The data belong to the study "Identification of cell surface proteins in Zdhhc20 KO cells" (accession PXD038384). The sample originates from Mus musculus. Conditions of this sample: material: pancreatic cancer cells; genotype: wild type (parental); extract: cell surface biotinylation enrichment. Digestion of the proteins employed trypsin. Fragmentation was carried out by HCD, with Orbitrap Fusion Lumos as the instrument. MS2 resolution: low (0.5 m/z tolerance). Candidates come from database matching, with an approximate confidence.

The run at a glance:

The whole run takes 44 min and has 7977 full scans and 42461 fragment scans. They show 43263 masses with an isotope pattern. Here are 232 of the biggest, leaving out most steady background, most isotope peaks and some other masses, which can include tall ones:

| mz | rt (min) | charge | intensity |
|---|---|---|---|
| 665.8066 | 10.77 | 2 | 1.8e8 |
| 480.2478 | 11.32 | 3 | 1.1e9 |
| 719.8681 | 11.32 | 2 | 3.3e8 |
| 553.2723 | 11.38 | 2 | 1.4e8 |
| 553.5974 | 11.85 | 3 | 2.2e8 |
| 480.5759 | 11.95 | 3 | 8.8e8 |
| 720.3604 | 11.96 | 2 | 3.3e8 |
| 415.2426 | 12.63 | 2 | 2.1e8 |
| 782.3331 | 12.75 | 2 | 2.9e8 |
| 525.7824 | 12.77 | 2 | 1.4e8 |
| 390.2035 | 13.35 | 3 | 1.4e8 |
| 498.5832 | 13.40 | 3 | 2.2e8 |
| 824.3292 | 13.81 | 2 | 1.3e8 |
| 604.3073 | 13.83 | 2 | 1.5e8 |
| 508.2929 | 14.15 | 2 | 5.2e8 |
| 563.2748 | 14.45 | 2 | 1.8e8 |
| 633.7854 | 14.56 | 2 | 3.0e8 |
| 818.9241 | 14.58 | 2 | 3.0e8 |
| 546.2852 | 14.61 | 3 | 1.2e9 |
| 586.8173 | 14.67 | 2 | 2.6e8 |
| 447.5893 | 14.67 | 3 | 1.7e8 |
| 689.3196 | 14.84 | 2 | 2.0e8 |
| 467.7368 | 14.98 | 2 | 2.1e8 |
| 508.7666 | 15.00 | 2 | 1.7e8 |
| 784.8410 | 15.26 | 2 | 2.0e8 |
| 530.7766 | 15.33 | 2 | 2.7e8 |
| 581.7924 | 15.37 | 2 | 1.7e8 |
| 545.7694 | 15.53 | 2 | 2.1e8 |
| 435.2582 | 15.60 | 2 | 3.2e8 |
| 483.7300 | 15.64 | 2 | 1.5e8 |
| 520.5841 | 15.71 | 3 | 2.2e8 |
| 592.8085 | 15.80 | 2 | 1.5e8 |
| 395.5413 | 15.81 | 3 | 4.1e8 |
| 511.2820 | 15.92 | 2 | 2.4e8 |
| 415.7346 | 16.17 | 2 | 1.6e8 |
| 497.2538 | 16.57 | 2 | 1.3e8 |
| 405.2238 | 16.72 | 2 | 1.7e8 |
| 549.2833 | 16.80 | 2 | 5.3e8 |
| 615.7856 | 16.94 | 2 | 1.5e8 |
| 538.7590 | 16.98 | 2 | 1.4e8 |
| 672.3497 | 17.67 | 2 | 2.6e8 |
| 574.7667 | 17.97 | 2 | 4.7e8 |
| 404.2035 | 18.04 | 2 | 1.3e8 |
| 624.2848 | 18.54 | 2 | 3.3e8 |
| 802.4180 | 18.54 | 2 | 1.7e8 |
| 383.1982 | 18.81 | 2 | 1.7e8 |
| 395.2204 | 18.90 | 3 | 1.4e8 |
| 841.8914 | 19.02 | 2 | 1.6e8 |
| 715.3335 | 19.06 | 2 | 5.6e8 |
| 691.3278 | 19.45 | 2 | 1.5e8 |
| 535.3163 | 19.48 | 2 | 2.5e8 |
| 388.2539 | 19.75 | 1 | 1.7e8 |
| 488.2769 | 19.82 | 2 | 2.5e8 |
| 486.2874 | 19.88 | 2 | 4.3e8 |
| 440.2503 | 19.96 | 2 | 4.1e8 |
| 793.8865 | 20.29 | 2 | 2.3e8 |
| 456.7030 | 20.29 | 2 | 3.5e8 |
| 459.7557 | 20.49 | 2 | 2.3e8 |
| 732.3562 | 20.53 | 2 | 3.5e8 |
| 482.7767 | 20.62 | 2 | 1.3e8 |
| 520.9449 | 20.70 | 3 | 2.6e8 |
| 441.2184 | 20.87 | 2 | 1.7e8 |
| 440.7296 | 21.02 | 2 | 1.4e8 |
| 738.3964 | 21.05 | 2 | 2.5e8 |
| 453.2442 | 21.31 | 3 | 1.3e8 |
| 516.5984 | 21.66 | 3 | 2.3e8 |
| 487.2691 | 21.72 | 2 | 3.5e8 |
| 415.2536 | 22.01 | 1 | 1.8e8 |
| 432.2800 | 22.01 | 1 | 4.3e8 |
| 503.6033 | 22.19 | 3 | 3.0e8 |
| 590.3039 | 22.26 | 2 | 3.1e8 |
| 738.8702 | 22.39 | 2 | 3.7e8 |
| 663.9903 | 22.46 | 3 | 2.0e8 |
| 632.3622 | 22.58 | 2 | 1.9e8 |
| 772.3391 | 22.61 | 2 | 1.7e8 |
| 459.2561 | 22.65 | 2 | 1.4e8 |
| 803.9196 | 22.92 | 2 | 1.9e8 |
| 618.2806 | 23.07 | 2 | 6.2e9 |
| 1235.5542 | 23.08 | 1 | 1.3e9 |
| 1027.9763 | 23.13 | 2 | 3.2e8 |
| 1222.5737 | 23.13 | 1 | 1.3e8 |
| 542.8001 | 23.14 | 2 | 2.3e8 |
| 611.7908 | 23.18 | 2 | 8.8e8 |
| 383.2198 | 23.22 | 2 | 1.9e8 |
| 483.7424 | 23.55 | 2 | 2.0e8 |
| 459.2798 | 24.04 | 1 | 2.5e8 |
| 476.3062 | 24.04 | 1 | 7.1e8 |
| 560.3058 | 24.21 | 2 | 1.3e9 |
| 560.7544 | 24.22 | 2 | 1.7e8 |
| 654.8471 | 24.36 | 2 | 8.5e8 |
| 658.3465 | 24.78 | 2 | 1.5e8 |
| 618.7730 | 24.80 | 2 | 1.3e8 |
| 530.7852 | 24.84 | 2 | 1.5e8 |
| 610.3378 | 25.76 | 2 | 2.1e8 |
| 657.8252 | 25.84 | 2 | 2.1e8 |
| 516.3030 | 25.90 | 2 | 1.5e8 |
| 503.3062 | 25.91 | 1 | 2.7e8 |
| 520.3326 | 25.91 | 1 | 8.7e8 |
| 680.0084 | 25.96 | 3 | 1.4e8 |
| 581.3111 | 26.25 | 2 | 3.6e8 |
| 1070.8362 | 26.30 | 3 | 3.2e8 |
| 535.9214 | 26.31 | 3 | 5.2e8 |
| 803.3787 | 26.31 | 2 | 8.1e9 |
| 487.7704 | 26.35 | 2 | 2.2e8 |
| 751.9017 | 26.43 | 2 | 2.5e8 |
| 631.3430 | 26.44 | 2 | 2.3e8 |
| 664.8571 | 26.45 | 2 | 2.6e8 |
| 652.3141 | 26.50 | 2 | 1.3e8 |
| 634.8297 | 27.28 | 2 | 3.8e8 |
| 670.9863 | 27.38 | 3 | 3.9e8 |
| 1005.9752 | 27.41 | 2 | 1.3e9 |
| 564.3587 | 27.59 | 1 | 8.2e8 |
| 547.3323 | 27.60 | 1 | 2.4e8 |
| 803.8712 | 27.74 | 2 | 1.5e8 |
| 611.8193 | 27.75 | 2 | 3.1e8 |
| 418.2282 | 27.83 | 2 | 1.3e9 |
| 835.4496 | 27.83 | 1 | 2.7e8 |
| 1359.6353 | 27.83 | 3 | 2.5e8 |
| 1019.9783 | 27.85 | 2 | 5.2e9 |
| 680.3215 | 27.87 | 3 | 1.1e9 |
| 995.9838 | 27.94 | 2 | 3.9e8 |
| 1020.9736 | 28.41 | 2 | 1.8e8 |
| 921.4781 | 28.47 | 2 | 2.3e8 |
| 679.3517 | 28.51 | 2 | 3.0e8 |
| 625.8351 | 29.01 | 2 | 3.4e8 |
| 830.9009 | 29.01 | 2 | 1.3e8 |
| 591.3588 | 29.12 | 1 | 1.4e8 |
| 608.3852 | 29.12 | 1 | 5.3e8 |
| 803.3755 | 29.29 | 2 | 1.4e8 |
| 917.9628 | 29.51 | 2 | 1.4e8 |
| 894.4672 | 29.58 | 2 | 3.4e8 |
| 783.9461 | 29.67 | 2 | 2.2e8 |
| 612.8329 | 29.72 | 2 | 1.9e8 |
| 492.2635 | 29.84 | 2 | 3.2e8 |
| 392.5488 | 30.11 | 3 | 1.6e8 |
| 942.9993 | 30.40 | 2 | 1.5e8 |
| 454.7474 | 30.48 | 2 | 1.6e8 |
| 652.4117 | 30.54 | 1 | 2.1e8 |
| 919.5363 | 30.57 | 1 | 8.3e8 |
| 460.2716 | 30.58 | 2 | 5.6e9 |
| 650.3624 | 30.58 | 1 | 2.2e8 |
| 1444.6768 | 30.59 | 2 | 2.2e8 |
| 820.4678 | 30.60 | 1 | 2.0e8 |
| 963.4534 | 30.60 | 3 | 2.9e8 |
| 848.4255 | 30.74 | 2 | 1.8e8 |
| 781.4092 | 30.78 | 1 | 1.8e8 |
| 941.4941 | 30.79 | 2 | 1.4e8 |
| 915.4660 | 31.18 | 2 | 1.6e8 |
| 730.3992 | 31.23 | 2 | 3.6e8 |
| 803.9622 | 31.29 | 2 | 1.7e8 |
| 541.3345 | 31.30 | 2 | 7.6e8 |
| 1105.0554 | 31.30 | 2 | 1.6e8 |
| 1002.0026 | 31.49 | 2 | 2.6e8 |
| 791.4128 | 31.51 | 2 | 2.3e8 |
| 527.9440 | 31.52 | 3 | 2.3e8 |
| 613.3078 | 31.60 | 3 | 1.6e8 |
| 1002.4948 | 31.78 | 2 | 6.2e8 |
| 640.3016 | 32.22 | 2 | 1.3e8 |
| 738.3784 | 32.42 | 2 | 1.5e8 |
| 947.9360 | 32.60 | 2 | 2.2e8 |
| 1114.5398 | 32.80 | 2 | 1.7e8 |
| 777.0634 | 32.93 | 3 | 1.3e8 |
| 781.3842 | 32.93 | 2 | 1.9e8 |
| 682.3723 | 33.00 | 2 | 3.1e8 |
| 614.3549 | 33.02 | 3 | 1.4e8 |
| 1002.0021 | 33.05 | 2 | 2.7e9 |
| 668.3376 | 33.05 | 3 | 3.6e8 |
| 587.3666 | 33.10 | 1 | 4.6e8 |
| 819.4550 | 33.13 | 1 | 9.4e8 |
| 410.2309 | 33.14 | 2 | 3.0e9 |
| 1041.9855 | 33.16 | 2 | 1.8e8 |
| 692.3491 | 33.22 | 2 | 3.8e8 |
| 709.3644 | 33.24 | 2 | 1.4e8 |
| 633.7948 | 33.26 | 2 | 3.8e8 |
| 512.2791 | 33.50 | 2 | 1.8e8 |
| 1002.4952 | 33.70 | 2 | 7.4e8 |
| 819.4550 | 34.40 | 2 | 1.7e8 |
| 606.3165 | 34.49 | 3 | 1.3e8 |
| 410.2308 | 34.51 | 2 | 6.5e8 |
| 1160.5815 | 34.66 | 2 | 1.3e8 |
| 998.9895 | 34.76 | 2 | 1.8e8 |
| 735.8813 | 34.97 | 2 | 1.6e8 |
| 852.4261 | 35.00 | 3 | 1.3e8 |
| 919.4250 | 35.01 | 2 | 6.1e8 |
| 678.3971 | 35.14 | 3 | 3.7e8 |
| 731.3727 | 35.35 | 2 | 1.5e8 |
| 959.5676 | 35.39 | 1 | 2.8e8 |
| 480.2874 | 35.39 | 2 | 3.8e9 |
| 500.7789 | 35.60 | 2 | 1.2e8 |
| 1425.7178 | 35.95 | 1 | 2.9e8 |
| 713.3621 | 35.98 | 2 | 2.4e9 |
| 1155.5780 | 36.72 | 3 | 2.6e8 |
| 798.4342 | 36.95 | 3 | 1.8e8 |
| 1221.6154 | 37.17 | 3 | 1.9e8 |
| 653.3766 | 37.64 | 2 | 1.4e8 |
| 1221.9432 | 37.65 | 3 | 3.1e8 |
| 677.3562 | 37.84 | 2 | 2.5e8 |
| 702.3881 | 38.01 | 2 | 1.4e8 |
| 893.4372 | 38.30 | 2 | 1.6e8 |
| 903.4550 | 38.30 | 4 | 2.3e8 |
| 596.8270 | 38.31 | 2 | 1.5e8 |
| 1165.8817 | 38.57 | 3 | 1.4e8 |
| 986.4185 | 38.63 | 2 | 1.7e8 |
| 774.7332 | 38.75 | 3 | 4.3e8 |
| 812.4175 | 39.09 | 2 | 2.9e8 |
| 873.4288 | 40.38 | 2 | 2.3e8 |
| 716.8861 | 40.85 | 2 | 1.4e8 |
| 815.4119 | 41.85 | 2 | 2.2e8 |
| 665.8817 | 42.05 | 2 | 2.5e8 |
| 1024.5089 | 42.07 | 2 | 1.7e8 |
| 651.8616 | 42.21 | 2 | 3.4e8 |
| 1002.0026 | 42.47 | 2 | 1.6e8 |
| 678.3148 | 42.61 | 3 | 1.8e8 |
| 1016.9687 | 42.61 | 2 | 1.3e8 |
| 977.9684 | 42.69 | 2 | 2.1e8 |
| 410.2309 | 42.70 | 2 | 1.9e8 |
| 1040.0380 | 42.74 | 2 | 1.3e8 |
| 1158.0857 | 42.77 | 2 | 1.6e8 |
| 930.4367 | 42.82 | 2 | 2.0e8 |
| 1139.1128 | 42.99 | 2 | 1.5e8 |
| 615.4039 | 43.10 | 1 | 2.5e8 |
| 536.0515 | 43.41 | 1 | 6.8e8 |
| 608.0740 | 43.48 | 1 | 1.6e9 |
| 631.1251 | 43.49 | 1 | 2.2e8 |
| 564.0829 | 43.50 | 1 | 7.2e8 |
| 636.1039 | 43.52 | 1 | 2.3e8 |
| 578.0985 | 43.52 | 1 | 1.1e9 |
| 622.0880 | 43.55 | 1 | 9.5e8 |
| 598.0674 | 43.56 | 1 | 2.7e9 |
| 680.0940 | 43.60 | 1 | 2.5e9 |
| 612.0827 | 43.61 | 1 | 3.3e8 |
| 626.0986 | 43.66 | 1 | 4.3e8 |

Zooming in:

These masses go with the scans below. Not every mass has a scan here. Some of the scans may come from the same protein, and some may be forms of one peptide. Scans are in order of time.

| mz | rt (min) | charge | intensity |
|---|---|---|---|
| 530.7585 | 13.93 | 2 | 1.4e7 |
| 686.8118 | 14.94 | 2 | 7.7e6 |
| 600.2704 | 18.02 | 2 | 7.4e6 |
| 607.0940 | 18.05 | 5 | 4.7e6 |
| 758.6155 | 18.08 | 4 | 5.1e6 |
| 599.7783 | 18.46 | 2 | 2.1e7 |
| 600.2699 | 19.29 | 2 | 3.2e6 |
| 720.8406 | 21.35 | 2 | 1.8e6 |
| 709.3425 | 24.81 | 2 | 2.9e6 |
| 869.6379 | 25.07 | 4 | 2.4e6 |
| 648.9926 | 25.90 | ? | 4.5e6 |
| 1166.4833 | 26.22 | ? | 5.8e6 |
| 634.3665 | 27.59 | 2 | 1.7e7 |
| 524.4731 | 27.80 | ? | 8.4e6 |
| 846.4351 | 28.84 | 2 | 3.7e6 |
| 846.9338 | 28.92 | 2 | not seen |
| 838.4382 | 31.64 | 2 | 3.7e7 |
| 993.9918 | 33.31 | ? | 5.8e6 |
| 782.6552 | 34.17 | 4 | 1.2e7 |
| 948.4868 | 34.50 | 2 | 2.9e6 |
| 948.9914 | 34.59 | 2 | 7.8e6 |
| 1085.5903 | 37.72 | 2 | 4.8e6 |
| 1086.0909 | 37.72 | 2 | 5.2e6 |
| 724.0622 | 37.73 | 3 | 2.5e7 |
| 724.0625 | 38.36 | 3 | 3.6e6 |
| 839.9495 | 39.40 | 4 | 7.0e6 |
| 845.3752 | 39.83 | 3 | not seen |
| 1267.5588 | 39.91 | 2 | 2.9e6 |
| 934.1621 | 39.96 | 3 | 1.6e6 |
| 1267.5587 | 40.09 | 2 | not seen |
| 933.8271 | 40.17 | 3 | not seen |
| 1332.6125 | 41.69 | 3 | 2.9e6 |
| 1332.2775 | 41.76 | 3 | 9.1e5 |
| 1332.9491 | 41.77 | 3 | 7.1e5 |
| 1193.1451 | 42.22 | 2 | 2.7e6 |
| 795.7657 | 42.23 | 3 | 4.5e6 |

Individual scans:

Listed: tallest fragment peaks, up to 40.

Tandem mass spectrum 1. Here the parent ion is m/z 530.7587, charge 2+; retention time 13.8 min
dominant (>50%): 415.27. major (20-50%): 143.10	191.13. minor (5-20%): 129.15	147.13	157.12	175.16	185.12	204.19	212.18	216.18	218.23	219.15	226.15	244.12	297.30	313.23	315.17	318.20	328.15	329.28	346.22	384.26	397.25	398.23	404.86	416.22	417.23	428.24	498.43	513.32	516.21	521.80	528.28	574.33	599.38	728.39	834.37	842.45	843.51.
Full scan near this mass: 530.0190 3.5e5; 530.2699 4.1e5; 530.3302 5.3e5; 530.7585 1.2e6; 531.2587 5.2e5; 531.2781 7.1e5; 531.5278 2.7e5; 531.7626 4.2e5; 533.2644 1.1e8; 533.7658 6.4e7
Leading candidate: SMNEAIPNGK
Posterior probability: 99%
Alternatives: none found
Annotated peaks: 129.15 is y1-H2O; 147.13 is y1; 191.13 is a2; 204.19 is y2; 219.15 is b2; 315.17 is b3-H2O; 318.20 is y3; 397.25 is y4-H2O; 398.23 is y4-NH3; 415.27 is y4; 416.22 is y4 iso1; 516.21 is b5-NH3; 521.80 is parent-H2O^2+; 528.28 is y5; 599.38 is y6; 728.39 is y7; 842.45 is y8; 843.51 is y8 iso1

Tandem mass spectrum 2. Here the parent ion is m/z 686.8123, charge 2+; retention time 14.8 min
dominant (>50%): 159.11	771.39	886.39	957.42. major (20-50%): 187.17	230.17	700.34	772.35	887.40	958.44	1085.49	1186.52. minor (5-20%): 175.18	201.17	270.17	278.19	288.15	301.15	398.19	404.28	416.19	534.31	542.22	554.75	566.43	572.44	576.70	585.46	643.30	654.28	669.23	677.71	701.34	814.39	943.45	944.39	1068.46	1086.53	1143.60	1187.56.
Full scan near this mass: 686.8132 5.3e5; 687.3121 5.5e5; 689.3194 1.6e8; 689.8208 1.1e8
Leading candidate: SVTQADAGTYTCR
Posterior probability: 99%
Alternatives: none found
Annotated peaks: 159.11 is a2; 175.18 is y1; 187.17 is b2; 270.17 is b3-H2O; 278.19 is y2; 288.15 is b3; 398.19 is b4-H2O; 416.19 is b4; 534.31 is y10-H2O^2+; 542.22 is y4; 643.30 is y5; 677.71 is parent-H2O^2+; 700.34 is y6; 701.34 is y6 iso1; 771.39 is y7; 772.35 is y7 iso1; 814.39 is b9-NH3; 886.39 is y8; 887.40 is y8 iso1; 957.42 is y9; 958.44 is y9 iso1; 1068.46 is y10-NH3; 1085.49 is y10; 1086.53 is y10 iso1; 1186.52 is y11; 1187.56 is y11 iso1

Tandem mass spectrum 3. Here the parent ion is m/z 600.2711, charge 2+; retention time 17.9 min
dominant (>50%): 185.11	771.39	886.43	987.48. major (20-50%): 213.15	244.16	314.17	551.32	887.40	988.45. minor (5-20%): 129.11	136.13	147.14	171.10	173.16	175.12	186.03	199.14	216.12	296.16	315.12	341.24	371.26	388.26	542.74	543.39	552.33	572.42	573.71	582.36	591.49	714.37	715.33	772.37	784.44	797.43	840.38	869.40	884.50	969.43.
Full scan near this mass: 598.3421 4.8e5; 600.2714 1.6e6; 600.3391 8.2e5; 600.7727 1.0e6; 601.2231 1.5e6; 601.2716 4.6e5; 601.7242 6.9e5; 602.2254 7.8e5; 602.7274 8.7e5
Leading candidate: DPTN(deam)GYYNVR
Posterior probability: 98%
Alternatives: none found
Annotated peaks: 136.13 is imm. Y; 175.12 is y1; 185.11 is a2; 213.15 is b2; 296.16 is b3-H2O; 314.17 is b3; 371.26 is y3-NH3; 388.26 is y3; 542.74 is y9^2+; 551.32 is y4; 552.33 is y4 iso1; 591.49 is parent-H2O^2+; 714.37 is y5; 715.33 is y5 iso1; 771.39 is y6; 772.37 is y6 iso1; 869.40 is y7-NH3; 886.43 is y7; 887.40 is y7 iso1; 969.43 is y8-H2O; 987.48 is y8; 988.45 is y8 iso1

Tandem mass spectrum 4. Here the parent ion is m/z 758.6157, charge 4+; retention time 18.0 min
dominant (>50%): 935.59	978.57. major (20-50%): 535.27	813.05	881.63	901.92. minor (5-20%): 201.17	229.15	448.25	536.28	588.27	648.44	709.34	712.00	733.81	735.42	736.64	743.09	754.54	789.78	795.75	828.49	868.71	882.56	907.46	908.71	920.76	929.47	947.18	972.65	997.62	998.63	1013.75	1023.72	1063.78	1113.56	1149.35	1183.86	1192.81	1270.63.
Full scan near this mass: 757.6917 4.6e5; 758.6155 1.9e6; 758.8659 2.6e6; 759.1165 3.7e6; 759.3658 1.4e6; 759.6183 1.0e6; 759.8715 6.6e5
Leading candidate: VETVNREPLTMHSDREDDTASISTATR
Posterior probability: 99%
Alternatives: none found
Annotated peaks: 201.17 is a2; 229.15 is b2; 448.25 is y4; 535.27 is y5; 536.28 is y5 iso1; 588.27 is y16^3+; 648.44 is y6; 709.34 is b18^3+; 712.00 is y13^2+; 735.42 is y7; 743.09 is b19^3+; 813.05 is y15^2+; 828.49 is b7; 868.71 is y23^3+; 881.63 is y16^2+; 907.46 is y9; 935.59 is y25^3+; 947.18 is y17^2+; 978.57 is y26^3+; 997.62 is y18^2+; 1113.56 is b19^2+; 1149.35 is b20^2+; 1192.81 is b21^2+; 1270.63 is b11

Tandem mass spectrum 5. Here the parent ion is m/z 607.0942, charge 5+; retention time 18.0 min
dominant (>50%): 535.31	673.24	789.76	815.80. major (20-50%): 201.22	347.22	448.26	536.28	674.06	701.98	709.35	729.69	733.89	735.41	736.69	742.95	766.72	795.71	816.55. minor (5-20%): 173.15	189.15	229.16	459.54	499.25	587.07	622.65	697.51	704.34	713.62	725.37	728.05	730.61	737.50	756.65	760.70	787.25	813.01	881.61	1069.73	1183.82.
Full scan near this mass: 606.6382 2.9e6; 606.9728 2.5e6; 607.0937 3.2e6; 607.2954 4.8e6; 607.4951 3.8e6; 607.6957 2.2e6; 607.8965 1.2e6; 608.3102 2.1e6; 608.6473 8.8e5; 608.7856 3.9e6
The same neutral mass as scan 4, in a different charge state and at about the same time. Shared peaks include scan 4's b2, b18^3+, b19^3+, y4, y5, y7, y15^2+ and y16^2+.
Leading candidate: VETVNREPLTMHSDREDDTASISTATR
Posterior probability: 90%
Alternatives: none found
Annotated peaks: 201.22 is a2; 229.16 is b2; 347.22 is y3; 448.26 is y4; 499.25 is b13^3+; 535.31 is y5; 536.28 is y5 iso1; 704.34 is b12^2+; 709.35 is b18^3+; 735.41 is y7; 742.95 is b19^3+; 766.72 is b20^3+; 795.71 is b21^3+; 813.01 is y15^2+; 881.61 is y16^2+

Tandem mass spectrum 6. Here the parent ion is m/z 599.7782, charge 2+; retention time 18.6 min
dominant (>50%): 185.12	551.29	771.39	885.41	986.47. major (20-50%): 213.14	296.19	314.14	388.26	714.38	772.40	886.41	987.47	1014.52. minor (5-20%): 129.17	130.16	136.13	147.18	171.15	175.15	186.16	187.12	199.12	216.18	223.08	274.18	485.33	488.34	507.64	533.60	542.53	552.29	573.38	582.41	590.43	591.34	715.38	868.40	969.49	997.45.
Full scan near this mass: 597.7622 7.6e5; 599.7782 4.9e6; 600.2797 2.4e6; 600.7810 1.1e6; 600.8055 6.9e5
Relative to scan 3, this peptide measures about 0.99 Da lighter. The peaks in common include that scan's b2, b3, y1, y3, y4, y5, y6 and y9^2+.
Leading candidate: DPTNGYYNVR
Posterior probability: 99%
Alternatives: none found
Annotated peaks: 136.13 is imm. Y; 175.15 is y1; 185.12 is a2; 213.14 is b2; 274.18 is y2; 296.19 is b3-H2O; 314.14 is b3; 388.26 is y3; 542.53 is y9^2+; 551.29 is y4; 552.29 is y4 iso1; 714.38 is y5; 715.38 is y5 iso1; 771.39 is y6; 772.40 is y6 iso1; 868.40 is y7-NH3; 885.41 is y7; 886.41 is y7 iso1; 969.49 is y8-NH3; 986.47 is y8; 987.47 is y8 iso1

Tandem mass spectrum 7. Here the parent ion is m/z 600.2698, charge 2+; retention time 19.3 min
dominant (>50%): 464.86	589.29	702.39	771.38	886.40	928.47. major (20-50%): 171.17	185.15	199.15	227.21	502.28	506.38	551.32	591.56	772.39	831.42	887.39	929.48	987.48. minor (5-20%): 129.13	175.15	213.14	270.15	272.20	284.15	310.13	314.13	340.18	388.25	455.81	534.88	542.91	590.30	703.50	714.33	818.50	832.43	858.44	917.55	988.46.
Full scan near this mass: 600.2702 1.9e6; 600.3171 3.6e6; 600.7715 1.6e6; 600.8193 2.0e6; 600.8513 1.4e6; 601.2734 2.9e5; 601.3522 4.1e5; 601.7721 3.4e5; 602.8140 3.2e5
The same precursor as scan 3. Shared peaks include scan 3's y1, y3, y4, y5, y6, y7, y8 and y9^2+.
Leading candidate: DPTN(deam)GYYNVR
Posterior probability: 98%
Alternatives: none found
Annotated peaks: 175.15 is y1; 185.15 is a2; 213.14 is b2; 314.13 is b3; 388.25 is y3; 542.91 is y9^2+; 551.32 is y4; 591.56 is parent-H2O^2+; 714.33 is y5; 771.38 is y6; 772.39 is y6 iso1; 886.40 is y7; 887.39 is y7 iso1; 987.48 is y8; 988.46 is y8 iso1

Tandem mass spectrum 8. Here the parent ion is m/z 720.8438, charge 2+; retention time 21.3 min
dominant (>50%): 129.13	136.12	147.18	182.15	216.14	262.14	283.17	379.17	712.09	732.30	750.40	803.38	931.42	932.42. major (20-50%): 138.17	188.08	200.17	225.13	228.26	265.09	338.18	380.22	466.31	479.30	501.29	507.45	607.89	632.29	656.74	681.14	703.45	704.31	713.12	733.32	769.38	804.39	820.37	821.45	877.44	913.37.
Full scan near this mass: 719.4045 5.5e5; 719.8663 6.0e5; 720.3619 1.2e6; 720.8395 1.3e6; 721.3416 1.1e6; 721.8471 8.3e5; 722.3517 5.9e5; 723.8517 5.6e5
Leading candidate: LSHSSGYAQLNTY
Posterior probability: 99%
Alternatives: none found
Annotated peaks: 136.12 is imm. Y; 182.15 is y1; 283.17 is y2; 338.18 is b3; 712.09 is parent-H2O^2+; 732.30 is b7; 733.32 is b7 iso1; 803.38 is b8; 913.37 is b9-H2O; 931.42 is b9; 932.42 is b9 iso1

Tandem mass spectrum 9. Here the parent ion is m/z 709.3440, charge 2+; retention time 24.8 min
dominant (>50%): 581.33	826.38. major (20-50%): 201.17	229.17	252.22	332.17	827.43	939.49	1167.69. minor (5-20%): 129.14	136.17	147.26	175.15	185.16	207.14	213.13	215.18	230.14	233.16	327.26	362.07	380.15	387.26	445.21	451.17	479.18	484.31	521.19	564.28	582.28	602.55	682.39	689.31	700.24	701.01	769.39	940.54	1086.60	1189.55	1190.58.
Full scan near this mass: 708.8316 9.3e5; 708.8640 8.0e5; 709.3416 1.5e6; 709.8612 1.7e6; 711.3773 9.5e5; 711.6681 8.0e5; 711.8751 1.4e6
Leading candidate: VECFIGSTPPPDR
Posterior probability: 99%
Alternatives: none found
Annotated peaks: 175.15 is y1; 201.17 is a2; 229.17 is b2; 332.17 is b3; 387.26 is y3; 451.17 is a4; 479.18 is b4; 484.31 is y4; 564.28 is a5 or y5-NH3; 581.33 is y5; 582.28 is y5 iso1; 682.39 is y6; 700.24 is parent-H2O^2+; 769.39 is y7; 826.38 is y8; 827.43 is y8 iso1; 939.49 is y9; 940.54 is y9 iso1; 1086.60 is y10; 1189.55 is y11; 1190.58 is y11 iso1

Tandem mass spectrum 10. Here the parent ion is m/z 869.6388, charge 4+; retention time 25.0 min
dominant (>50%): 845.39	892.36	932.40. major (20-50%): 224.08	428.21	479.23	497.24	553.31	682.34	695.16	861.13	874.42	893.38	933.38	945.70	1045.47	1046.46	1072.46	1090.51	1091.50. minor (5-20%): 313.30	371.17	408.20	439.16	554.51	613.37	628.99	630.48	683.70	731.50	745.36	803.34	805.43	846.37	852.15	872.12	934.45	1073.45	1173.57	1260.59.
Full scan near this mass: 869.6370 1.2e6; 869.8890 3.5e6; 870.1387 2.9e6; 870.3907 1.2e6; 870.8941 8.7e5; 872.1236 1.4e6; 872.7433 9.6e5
Leading candidate: APASDYGTEPTPSGPSAPGGTDTTSQLSYENYEK
Posterior probability: 90%
Alternatives: none found
Annotated peaks: 439.16 is y3; 553.31 is y4; 682.34 is y5; 745.36 is b8-H2O; 845.39 is y6; 846.37 is y6 iso1; 874.42 is b9-H2O; 892.36 is b9; 893.38 is b9 iso1; 932.40 is y7; 933.38 is y7 iso1; 945.70 is y17^2+; 1045.47 is y8; 1046.46 is y8 iso1; 1090.51 is b11; 1091.50 is b11 iso1; 1173.57 is y9; 1260.59 is y10

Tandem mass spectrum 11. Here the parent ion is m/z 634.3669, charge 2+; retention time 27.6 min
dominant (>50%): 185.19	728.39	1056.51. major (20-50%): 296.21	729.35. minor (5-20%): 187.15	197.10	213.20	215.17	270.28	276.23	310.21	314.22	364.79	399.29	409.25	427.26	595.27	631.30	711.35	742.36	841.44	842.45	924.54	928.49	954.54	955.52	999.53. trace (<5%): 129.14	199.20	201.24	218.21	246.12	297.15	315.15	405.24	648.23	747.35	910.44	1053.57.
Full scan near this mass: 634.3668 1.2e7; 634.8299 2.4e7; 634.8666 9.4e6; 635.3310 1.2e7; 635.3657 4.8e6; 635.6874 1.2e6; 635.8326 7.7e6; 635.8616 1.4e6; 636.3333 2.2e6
Leading candidate: LTVLIPPEETR
Posterior probability: 99%
Alternatives: none found
Annotated peaks: 187.15 is a2; 197.10 is b2-H2O; 215.17 is b2; 276.23 is y2; 296.21 is b3-H2O; 314.22 is b3; 364.79 is y6^2+; 399.29 is a4; 405.24 is y3; 409.25 is b4-H2O; 427.26 is b4; 631.30 is y5; 711.35 is y6-NH3; 728.39 is y6; 729.35 is y6 iso1; 841.44 is y7; 842.45 is y7 iso1; 954.54 is y8; 955.52 is y8 iso1; 1053.57 is y9

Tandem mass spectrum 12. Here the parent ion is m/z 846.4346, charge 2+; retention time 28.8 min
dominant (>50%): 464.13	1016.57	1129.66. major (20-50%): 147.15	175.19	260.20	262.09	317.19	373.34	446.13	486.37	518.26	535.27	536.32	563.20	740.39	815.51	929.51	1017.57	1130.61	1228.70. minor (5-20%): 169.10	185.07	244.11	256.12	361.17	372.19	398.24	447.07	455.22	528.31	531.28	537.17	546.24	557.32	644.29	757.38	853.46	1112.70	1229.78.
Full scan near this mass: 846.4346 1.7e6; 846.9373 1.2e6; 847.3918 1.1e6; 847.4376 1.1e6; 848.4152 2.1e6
Leading candidate: DSNM(ox)VLSNSNQLLLK
Posterior probability: 99%
Alternatives: none found
Annotated peaks: 147.15 is y1; 175.19 is a2; 185.07 is b2-H2O; 260.20 is y2; 317.19 is b3; 373.34 is y3; 446.13 is b4-H2O; 464.13 is b4; 486.37 is y4; 535.27 is a5; 546.24 is b5-NH3; 563.20 is b5; 815.51 is y7; 929.51 is y8; 1016.57 is y9; 1017.57 is y9 iso1; 1112.70 is y10-NH3; 1129.66 is y10; 1130.61 is y10 iso1; 1228.70 is y11; 1229.78 is y11 iso1

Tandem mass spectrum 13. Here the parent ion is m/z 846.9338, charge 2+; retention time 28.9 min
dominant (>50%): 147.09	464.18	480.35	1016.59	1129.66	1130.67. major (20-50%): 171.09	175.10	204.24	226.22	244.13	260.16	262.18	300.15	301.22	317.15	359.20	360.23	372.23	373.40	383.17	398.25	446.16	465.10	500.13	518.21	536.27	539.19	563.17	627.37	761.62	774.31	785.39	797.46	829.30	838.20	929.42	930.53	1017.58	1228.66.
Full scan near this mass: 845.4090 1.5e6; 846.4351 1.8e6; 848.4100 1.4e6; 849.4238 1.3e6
Leading candidate: DSNM(ox)VLSNSNQLLLK as its M+1 isotope
Posterior probability: 95%
Alternatives: none found
Annotated peaks: 147.09 is y1; 175.10 is a2; 260.16 is y2; 300.15 is b3-NH3; 317.15 is b3; 373.40 is y3; 446.16 is b4-H2O; 464.18 is b4; 465.10 is b4 iso1; 563.17 is b5; 929.42 is y8; 930.53 is y8 iso1; 1016.59 is y9; 1017.58 is y9 iso1; 1129.66 is y10; 1228.66 is y11

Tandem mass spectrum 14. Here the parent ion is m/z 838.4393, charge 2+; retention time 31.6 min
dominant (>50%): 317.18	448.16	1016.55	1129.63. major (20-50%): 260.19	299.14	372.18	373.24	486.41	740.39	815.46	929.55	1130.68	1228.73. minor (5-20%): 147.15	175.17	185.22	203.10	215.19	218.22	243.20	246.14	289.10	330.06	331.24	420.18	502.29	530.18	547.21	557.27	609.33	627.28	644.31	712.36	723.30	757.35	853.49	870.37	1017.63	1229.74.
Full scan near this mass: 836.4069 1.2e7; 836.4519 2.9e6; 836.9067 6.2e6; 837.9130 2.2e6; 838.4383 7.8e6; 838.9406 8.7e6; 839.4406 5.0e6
Against scan 12, this peptide measures about 15.99 Da lighter. Shared peaks include that scan's y2, y3, y4, y7, y8, y9, y10 and y11. Shifted by that mass: that scan's b4 to 448.16, b5 to 547.21.
Leading candidate: DSNMVLSNSNQLLLK
Posterior probability: 99%
Alternatives: none found
Annotated peaks: 147.15 is y1; 175.17 is a2; 203.10 is b2; 243.20 is y2-NH3; 260.19 is y2; 289.10 is a3; 299.14 is b3-H2O; 317.18 is b3; 373.24 is y3; 420.18 is a4; 448.16 is b4; 486.41 is y4; 530.18 is b5-NH3; 547.21 is b5; 815.46 is y7; 929.55 is y8; 1016.55 is y9; 1017.63 is y9 iso1; 1129.63 is y10; 1130.68 is y10 iso1; 1228.73 is y11; 1229.74 is y11 iso1

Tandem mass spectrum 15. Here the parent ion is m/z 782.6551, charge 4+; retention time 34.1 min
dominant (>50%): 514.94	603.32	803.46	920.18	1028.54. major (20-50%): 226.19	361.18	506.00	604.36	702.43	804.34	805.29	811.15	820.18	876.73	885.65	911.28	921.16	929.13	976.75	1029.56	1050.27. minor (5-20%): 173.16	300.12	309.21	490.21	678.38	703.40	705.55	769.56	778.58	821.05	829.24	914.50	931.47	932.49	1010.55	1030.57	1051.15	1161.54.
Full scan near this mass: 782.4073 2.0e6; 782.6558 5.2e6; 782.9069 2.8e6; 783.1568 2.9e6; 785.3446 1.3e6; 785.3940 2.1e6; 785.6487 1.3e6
Leading candidate: ETSIELDVHHPPTVTLSIEPQTVLEGER as its M+1 isotope
Posterior probability: 90%
Alternatives: none found
Annotated peaks: 300.12 is b3-H2O; 361.18 is y3; 490.21 is y4; 514.94 is y9^2+; 603.32 is y5; 604.36 is y5 iso1; 678.38 is b12^2+; 702.43 is y6; 703.40 is y6 iso1; 778.58 is b14^2+; 803.46 is y7; 804.34 is y7 iso1; 820.18 is b15-H2O^2+; 829.24 is b15^2+; 876.73 is b16-H2O^2+; 885.65 is b16^2+; 914.50 is y8-NH3; 920.18 is b17-H2O^2+; 929.13 is b17^2+; 931.47 is y8; 932.49 is y8 iso1; 976.75 is b18-H2O^2+; 1010.55 is y9-H2O; 1028.54 is y9; 1029.56 is y9 iso1; 1050.27 is b19^2+; 1161.54 is b10

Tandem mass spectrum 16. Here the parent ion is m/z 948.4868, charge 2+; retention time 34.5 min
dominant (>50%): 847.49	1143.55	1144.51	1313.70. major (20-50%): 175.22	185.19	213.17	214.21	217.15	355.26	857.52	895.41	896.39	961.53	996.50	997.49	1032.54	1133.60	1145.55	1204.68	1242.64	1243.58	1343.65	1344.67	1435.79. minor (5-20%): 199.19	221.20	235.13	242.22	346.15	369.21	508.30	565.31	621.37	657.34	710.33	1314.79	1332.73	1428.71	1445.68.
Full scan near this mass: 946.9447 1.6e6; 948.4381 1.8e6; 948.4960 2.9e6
Leading candidate: VIFTCQATANPEILGYR
Posterior probability: 99%
Alternatives: none found
Annotated peaks: 175.22 is y1; 185.19 is a2; 213.17 is b2; 508.30 is y4; 621.37 is y5; 847.49 is y7; 961.53 is y8; 1032.54 is y9; 1133.60 is y10; 1204.68 is y11; 1332.73 is y12; 1435.79 is y13

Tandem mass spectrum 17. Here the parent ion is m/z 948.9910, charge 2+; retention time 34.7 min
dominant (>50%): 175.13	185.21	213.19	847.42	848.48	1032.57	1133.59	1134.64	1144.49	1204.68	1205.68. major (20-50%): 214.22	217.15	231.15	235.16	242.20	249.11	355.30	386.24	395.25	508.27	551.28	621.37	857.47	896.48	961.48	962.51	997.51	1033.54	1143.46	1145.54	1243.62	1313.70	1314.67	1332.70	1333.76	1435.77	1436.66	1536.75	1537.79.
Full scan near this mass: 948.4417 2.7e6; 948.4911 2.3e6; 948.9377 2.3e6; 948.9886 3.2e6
Leading candidate: VIFTCQATANPEILGYR as its M+1 isotope
Posterior probability: 99%
Alternatives: none found
Annotated peaks: 175.13 is y1; 185.21 is a2; 213.19 is b2; 395.25 is y3; 508.27 is y4; 621.37 is y5; 847.42 is y7; 848.48 is y7 iso1; 961.48 is y8; 962.51 is y8 iso1; 1032.57 is y9; 1033.54 is y9 iso1; 1133.59 is y10; 1134.64 is y10 iso1; 1204.68 is y11; 1205.68 is y11 iso1; 1332.70 is y12; 1333.76 is y12 iso1; 1435.77 is y13; 1436.66 is y13 iso1; 1536.75 is y14; 1537.79 is y14 iso1

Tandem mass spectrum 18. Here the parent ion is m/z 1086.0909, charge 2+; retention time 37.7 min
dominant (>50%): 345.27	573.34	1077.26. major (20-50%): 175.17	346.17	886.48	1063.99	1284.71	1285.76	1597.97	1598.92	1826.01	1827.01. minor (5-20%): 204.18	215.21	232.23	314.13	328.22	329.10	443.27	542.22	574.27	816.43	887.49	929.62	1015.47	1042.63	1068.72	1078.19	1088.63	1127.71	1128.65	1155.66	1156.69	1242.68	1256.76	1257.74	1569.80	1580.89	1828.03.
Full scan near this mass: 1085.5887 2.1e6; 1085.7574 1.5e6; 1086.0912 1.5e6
Leading candidate: RETTISQLLIEPTDLDIGR as its M+1 isotope
Posterior probability: 99%
Alternatives: none found
Annotated peaks: 175.17 is y1; 215.21 is y2-NH3; 232.23 is y2; 328.22 is y3-NH3; 345.27 is y3; 443.27 is y4-NH3; 573.34 is y5; 574.27 is y5 iso1; 816.43 is b7; 886.48 is y8; 887.49 is y8 iso1; 929.62 is b8; 1015.47 is y9; 1042.63 is b9; 1127.71 is a10; 1128.65 is y10; 1155.66 is b10; 1256.76 is a11; 1284.71 is b11; 1285.76 is b11 iso1; 1580.89 is b14-NH3; 1597.97 is b14; 1598.92 is b14 iso1; 1826.01 is b16; 1827.01 is b16 iso1

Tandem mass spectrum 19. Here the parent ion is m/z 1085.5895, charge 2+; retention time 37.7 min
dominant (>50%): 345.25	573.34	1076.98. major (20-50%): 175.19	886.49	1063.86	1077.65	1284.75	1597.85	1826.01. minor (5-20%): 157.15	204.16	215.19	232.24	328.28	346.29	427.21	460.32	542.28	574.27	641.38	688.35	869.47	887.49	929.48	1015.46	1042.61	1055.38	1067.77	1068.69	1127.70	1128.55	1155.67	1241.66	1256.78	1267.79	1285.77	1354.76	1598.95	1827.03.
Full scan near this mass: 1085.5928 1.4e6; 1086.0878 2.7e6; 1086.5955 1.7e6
Leading candidate: RETTISQLLIEPTDLDIGR
Posterior probability: 99%
Alternatives: none found
Annotated peaks: 157.15 is y1-H2O; 175.19 is y1; 215.19 is y2-NH3; 232.24 is y2; 328.28 is y3-NH3; 345.25 is y3; 460.32 is y4; 573.34 is y5; 574.27 is y5 iso1; 869.47 is y8-NH3; 886.49 is y8; 887.49 is y8 iso1; 929.48 is b8; 1015.46 is y9; 1042.61 is b9; 1076.98 is parent-H2O^2+; 1127.70 is a10; 1128.55 is y10; 1155.67 is b10; 1241.66 is y11; 1256.78 is a11; 1267.79 is b11-NH3; 1284.75 is b11; 1285.77 is b11 iso1; 1354.76 is y12; 1597.85 is b14; 1598.95 is b14 iso1; 1826.01 is b16; 1827.03 is b16 iso1

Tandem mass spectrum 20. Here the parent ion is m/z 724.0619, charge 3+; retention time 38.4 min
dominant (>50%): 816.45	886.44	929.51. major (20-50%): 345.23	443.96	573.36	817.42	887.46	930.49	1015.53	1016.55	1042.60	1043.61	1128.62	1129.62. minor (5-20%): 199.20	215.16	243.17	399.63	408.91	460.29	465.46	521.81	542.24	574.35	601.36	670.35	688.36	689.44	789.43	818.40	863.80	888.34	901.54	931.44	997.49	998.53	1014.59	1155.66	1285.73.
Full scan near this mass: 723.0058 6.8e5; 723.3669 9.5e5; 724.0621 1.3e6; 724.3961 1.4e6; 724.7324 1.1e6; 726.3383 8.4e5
Same neutral mass as scan 19, in a different charge state. Shared peaks include that scan's b9, b10, y3, y4, y5, y8, y9 and y10.
Leading candidate: RETTISQLLIEPTDLDIGR
Posterior probability: 99%
Alternatives: none found
Annotated peaks: 215.16 is y2-NH3; 345.23 is y3; 408.91 is b7^2+; 443.96 is y8^2+; 460.29 is y4; 465.46 is b8^2+; 521.81 is b9^2+; 573.36 is y5; 574.35 is y5 iso1; 601.36 is b5; 670.35 is b6-H2O or y6-H2O; 688.36 is y6 or b6; 789.43 is y7; 816.45 is b7; 817.42 is b7 iso1; 886.44 is y8; 887.46 is y8 iso1; 901.54 is a8; 929.51 is b8; 930.49 is b8 iso1; 997.49 is y9-H2O; 1015.53 is y9; 1016.55 is y9 iso1; 1042.60 is b9; 1043.61 is b9 iso1; 1128.62 is y10; 1129.62 is y10 iso1; 1155.66 is b10

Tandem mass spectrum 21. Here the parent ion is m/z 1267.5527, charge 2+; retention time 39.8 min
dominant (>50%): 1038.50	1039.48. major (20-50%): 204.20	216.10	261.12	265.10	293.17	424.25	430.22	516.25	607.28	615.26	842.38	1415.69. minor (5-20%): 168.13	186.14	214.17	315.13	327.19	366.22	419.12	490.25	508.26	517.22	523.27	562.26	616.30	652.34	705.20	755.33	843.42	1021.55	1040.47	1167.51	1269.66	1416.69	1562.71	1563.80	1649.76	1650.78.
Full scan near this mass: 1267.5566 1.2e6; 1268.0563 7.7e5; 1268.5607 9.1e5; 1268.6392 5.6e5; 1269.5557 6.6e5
Leading candidate: YETNVDYSFFTEPVSCEVYNK
Posterior probability: 99%
Alternatives: none found
Annotated peaks: 261.12 is y2; 265.10 is a2; 293.17 is b2; 366.22 is a3; 424.25 is y3; 490.25 is b4-H2O; 508.26 is b4; 523.27 is y4; 607.28 is b5; 652.34 is y5; 705.20 is b6-NH3; 755.33 is y6; 842.38 is y7; 843.42 is y7 iso1; 1021.55 is y9-NH3; 1038.50 is y9; 1039.48 is y9 iso1; 1167.51 is y10; 1415.69 is y12; 1416.69 is y12 iso1; 1562.71 is y13; 1563.80 is y13 iso1; 1649.76 is y14; 1650.78 is y14 iso1

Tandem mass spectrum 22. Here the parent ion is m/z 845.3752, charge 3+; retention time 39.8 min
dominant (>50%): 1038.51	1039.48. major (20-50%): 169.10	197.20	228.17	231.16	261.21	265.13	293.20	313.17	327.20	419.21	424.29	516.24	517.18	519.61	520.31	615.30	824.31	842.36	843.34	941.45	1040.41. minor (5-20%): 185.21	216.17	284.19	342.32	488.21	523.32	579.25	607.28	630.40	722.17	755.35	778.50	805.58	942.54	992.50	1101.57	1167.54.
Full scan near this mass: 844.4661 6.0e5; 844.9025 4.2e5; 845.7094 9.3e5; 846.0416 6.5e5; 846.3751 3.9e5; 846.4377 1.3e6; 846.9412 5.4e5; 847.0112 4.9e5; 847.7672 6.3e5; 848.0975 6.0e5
The same neutral mass as scan 21, in a different charge state and at about the same time. Recurring here: scan 21's b5, y2, y3, y4, y6, y7, y9 and y10.
Leading candidate: YETNVDYSFFTEPVSCEVYNK
Posterior probability: 99%
Alternatives: none found
Annotated peaks: 261.21 is y2; 265.13 is a2; 293.20 is b2; 424.29 is y3; 523.32 is y4; 607.28 is b5; 755.35 is y6; 824.31 is y7-H2O; 842.36 is y7; 843.34 is y7 iso1; 941.45 is y8; 1038.51 is y9; 1039.48 is y9 iso1; 1101.57 is b9-H2O; 1167.54 is y10

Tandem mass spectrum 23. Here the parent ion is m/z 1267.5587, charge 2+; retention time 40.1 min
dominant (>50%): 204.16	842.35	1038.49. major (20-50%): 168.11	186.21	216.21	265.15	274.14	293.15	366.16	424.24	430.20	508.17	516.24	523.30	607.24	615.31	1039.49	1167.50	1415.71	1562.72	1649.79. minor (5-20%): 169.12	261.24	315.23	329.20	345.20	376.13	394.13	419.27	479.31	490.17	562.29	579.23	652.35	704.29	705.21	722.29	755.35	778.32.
The same neutral mass as scan 22, in a different charge state and at about the same time. The peaks in common include that scan's b5, y2, y3, y4, y6, y7, y9 and y10.
Leading candidate: YETNVDYSFFTEPVSCEVYNK
Posterior probability: 99%
Alternatives: none found
Annotated peaks: 261.24 is y2; 265.15 is a2; 293.15 is b2; 366.16 is a3; 376.13 is b3-H2O; 394.13 is b3; 424.24 is y3; 490.17 is b4-H2O; 508.17 is b4; 523.30 is y4; 579.23 is a5; 607.24 is b5; 652.35 is y5; 704.29 is b6-H2O; 705.21 is b6-NH3; 722.29 is b6; 755.35 is y6; 842.35 is y7; 1038.49 is y9; 1039.49 is y9 iso1; 1167.50 is y10; 1415.71 is y12; 1562.72 is y13; 1649.79 is y14

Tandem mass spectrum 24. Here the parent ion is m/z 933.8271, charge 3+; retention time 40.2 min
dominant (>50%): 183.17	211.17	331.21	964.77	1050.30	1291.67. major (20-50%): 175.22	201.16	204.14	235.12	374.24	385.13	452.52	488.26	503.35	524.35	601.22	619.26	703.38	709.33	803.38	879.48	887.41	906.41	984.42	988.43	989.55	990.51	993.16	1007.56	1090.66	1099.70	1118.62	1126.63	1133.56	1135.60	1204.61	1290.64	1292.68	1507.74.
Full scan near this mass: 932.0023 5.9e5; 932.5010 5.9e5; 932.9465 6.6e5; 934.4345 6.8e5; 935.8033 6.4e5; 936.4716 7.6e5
Leading candidate: EVPLYVNGPPIISSEAVQFAVRGDGGK
Posterior probability: 90%
Alternatives: none found
Annotated peaks: 201.16 is a2; 204.14 is y2; 211.17 is b2-H2O; 503.35 is y15^3+; 906.41 is y9; 964.77 is y19^2+; 984.42 is y20-H2O^2+ or y20-NH3^2+; 993.16 is y20^2+; 1050.30 is y21^2+; 1090.66 is y22-H2O^2+; 1099.70 is y22^2+; 1133.56 is y11; 1204.61 is y12; 1507.74 is y15

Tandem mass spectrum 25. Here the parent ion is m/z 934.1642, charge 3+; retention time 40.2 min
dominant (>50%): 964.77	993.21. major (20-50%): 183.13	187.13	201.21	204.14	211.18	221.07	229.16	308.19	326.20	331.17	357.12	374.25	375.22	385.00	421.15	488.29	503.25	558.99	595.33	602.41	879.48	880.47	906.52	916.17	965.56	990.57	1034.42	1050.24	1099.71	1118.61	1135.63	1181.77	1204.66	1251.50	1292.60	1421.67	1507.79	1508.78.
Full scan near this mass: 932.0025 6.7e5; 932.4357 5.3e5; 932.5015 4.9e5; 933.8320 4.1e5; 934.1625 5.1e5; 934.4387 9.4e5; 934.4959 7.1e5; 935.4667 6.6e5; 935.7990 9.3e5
Leading candidate: EVPLYVNGPPIISSEAVQFAVRGDGGK as its M+1 isotope
Posterior probability: 85%
Alternatives: none of these - 15%
Annotated peaks: 187.13 is y2-NH3; 201.21 is a2; 204.14 is y2; 211.18 is b2-H2O; 229.16 is b2; 308.19 is b3-H2O; 326.20 is b3; 421.15 is b4-H2O; 503.25 is y15^3+; 602.41 is b5; 906.52 is y9; 916.17 is y18^2+; 964.77 is y19^2+; 993.21 is y20^2+; 1034.42 is y10; 1050.24 is y21^2+; 1099.71 is y22^2+; 1204.66 is y12; 1292.60 is b12; 1507.79 is y15; 1508.78 is y15 iso1

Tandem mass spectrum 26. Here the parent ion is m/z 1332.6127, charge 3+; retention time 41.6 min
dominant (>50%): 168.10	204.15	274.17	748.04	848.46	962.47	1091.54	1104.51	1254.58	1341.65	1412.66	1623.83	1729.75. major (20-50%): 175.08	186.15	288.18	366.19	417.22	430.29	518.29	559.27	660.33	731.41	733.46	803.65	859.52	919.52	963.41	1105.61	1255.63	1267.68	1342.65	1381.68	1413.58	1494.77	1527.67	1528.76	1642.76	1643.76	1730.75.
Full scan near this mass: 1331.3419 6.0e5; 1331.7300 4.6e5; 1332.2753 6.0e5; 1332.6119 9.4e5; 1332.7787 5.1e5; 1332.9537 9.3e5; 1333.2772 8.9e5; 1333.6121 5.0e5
Leading candidate: YRVVGSADAGQYNLEITDAELSDDASYECQATEAALR as its M+1 isotope
Posterior probability: 85%
Alternatives: none of these - 15%
Annotated peaks: 175.08 is y1; 288.18 is y2; 366.19 is y7^2+; 430.29 is y4; 518.29 is b4; 559.27 is y5; 660.33 is y6; 731.41 is y7; 733.46 is b7; 748.04 is b14^2+; 848.46 is b8; 859.52 is y8; 919.52 is b9; 962.47 is y9; 963.41 is y9 iso1; 1091.54 is y10; 1104.51 is b11; 1105.61 is b11 iso1; 1254.58 is y11; 1255.63 is y11 iso1; 1267.68 is b12; 1341.65 is y12; 1342.65 is y12 iso1; 1381.68 is b13; 1412.66 is y13; 1413.58 is y13 iso1; 1494.77 is b14; 1527.67 is y14; 1528.76 is y14 iso1; 1623.83 is b15; 1642.76 is y15; 1643.76 is y15 iso1; 1729.75 is y16; 1730.75 is y16 iso1

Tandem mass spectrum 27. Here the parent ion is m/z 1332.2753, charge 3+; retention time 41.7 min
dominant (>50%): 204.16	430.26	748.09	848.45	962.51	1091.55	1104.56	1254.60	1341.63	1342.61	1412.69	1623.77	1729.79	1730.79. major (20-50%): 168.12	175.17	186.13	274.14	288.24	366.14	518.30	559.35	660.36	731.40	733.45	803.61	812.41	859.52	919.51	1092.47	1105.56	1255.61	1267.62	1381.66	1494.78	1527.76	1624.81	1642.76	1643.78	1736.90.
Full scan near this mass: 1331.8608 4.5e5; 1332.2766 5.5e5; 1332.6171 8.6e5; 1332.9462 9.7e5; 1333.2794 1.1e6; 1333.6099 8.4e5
Leading candidate: YRVVGSADAGQYNLEITDAELSDDASYECQATEAALR
Posterior probability: 99%
Alternatives: none found
Annotated peaks: 175.17 is y1; 288.24 is y2; 430.26 is y4; 518.30 is b4; 559.35 is y5; 660.36 is y6; 731.40 is y7; 733.45 is b7; 748.09 is b14^2+; 812.41 is b15^2+; 848.45 is b8; 859.52 is y8; 919.51 is b9; 962.51 is y9; 1091.55 is y10; 1092.47 is y10 iso1; 1104.56 is b11; 1105.56 is b11 iso1; 1254.60 is y11; 1255.61 is y11 iso1; 1267.62 is b12; 1341.63 is y12; 1342.61 is y12 iso1; 1381.66 is b13; 1412.69 is y13; 1494.78 is b14; 1527.76 is y14; 1623.77 is b15; 1624.81 is b15 iso1; 1642.76 is y15; 1643.78 is y15 iso1; 1729.79 is y16; 1730.79 is y16 iso1; 1736.90 is b16

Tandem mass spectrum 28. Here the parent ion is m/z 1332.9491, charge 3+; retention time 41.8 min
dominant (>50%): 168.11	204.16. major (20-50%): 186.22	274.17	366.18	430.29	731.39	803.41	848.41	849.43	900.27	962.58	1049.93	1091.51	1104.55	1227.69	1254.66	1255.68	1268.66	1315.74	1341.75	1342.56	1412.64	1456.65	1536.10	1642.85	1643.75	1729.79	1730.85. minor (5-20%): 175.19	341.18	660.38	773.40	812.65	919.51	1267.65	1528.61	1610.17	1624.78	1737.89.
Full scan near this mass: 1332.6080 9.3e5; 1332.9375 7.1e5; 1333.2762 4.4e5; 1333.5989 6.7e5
Leading candidate: YRVVGSADAGQYNLEITDAELSDDASYECQATEAALR as its M+2 isotope
Posterior probability: 75%
Alternatives: YRVVGSADAGQYN(deam)LEITDAELSDDASYECQATEAALR as its M+1 isotope - 15%
Annotated peaks, taking the likeliest candidate: 175.19 is y1; 341.18 is y3-H2O; 366.18 is y7^2+; 430.29 is y4; 660.38 is y6; 731.39 is y7; 803.41 is b15-H2O^2+; 812.65 is b15^2+; 848.41 is b8; 849.43 is b8 iso1; 919.51 is b9; 962.58 is y9; 1091.51 is y10; 1104.55 is b11; 1254.66 is y11; 1267.65 is b12; 1341.75 is y12; 1342.56 is y12 iso1; 1412.64 is y13; 1642.85 is y15; 1643.75 is y15 iso1; 1729.79 is y16

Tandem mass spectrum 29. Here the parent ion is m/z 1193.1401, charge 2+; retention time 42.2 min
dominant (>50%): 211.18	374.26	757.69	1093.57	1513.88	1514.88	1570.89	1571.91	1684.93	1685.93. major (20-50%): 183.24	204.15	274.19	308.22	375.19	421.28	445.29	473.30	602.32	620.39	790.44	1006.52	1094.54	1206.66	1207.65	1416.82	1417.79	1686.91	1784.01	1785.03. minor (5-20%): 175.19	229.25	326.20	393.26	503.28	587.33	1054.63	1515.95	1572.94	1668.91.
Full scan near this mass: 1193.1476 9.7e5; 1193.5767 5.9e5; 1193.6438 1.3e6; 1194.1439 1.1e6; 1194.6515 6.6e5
Against scan 24, this peptide measures about 414.19 Da lighter. Shifted by that mass, divided by the ion's charge: scan 24's y12 to 790.44 (y7 here), y15 to 1093.57 (y10 here), y19^2+ to 757.69 (y14^2+ here).
Leading candidate: EVPLYVNGPPIISSEAVQFAVR
Posterior probability: 99%
Alternatives: none found
Annotated peaks: 175.19 is y1; 211.18 is b2-H2O; 229.25 is b2; 274.19 is y2; 308.22 is b3-H2O; 326.20 is b3; 421.28 is b4-H2O; 602.32 is b5; 620.39 is y5; 757.69 is y14^2+; 790.44 is y7; 1006.52 is y9; 1093.57 is y10; 1094.54 is y10 iso1; 1206.66 is y11; 1207.65 is y11 iso1; 1416.82 is y13; 1417.79 is y13 iso1; 1513.88 is y14; 1514.88 is y14 iso1; 1570.89 is y15; 1571.91 is y15 iso1; 1684.93 is y16; 1784.01 is y17

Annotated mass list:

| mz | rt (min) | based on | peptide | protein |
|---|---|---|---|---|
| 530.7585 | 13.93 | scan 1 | SMNEAIPNGK | Kirrel1 |
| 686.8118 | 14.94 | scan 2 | SVTQADAGTYTCR | Kirrel1 |
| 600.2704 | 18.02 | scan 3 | DPTN(deam)GYYNVR | Kirrel1 |
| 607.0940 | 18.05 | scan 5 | VETVNREPLTMHSDREDDTASISTATR | Kirrel1 |
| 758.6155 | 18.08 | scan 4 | VETVNREPLTMHSDREDDTASISTATR | Kirrel1 |
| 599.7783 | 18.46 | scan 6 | DPTNGYYNVR | Kirrel1 |
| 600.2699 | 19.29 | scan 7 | DPTN(deam)GYYNVR | Kirrel1 |
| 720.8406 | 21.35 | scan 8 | LSHSSGYAQLNTY | Kirrel1 |
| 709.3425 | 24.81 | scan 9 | VECFIGSTPPPDR | Kirrel1 |
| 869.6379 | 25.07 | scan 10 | APASDYGTEPTPSGPSAPGGTDTTSQLSYENYEK | Kirrel1 |
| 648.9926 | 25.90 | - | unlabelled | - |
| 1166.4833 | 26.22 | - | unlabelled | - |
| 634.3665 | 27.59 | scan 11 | LTVLIPPEETR | Kirrel1 |
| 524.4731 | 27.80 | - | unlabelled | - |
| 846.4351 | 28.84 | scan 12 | DSNM(ox)VLSNSNQLLLK | Kirrel1 |
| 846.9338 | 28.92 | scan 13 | DSNM(ox)VLSNSNQLLLK as its M+1 isotope | Kirrel1 |
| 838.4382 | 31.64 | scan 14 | DSNMVLSNSNQLLLK | Kirrel1 |
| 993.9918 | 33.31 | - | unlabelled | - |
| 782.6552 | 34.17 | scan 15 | ETSIELDVHHPPTVTLSIEPQTVLEGER as its M+1 isotope | Kirrel1 |
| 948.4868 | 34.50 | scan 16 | VIFTCQATANPEILGYR | Kirrel1 |
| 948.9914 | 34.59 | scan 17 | VIFTCQATANPEILGYR as its M+1 isotope | Kirrel1 |
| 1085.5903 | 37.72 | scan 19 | RETTISQLLIEPTDLDIGR | Kirrel1 |
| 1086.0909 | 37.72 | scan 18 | RETTISQLLIEPTDLDIGR as its M+1 isotope | Kirrel1 |
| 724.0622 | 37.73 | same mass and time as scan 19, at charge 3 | RETTISQLLIEPTDLDIGR | Kirrel1 |
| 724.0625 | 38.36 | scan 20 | RETTISQLLIEPTDLDIGR | Kirrel1 |
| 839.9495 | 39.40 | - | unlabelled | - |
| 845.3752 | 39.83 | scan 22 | YETNVDYSFFTEPVSCEVYNK | Kirrel1 |
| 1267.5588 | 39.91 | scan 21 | YETNVDYSFFTEPVSCEVYNK | Kirrel1 |
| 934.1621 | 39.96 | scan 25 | EVPLYVNGPPIISSEAVQFAVRGDGGK as its M+1 isotope | Kirrel1 |
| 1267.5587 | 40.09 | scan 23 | YETNVDYSFFTEPVSCEVYNK | Kirrel1 |
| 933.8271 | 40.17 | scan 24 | EVPLYVNGPPIISSEAVQFAVRGDGGK | Kirrel1 |
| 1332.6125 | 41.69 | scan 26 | YRVVGSADAGQYNLEITDAELSDDASYECQATEAALR as its M+1 isotope | Kirrel1 |
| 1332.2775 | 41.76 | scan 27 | YRVVGSADAGQYNLEITDAELSDDASYECQATEAALR | Kirrel1 |
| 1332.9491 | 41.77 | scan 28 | YRVVGSADAGQYNLEITDAELSDDASYECQATEAALR as its M+2 isotope (uncertain) | Kirrel1 |
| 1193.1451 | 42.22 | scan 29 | EVPLYVNGPPIISSEAVQFAVR | Kirrel1 |
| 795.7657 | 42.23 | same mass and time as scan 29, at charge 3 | EVPLYVNGPPIISSEAVQFAVR | Kirrel1 |

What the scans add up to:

- Scans 1, 2, 3, 4, 5, 6, 7, 8, 9, 10, 11, 12, 13, 14, 15, 16, 17, 18, 19, 20, 21, 22, 23, 24, 25, 26, 27, 28 and 29: 16 peptides of Kin of IRRE-like protein 1 (Kirrel1, Q80W68). These scans cover residues 104-140, 146-156, 210-228, 234-288, 304-324, 377-404, 416-455, 572-598, 632-641, 673-685 and 688-721 of its 789 residues.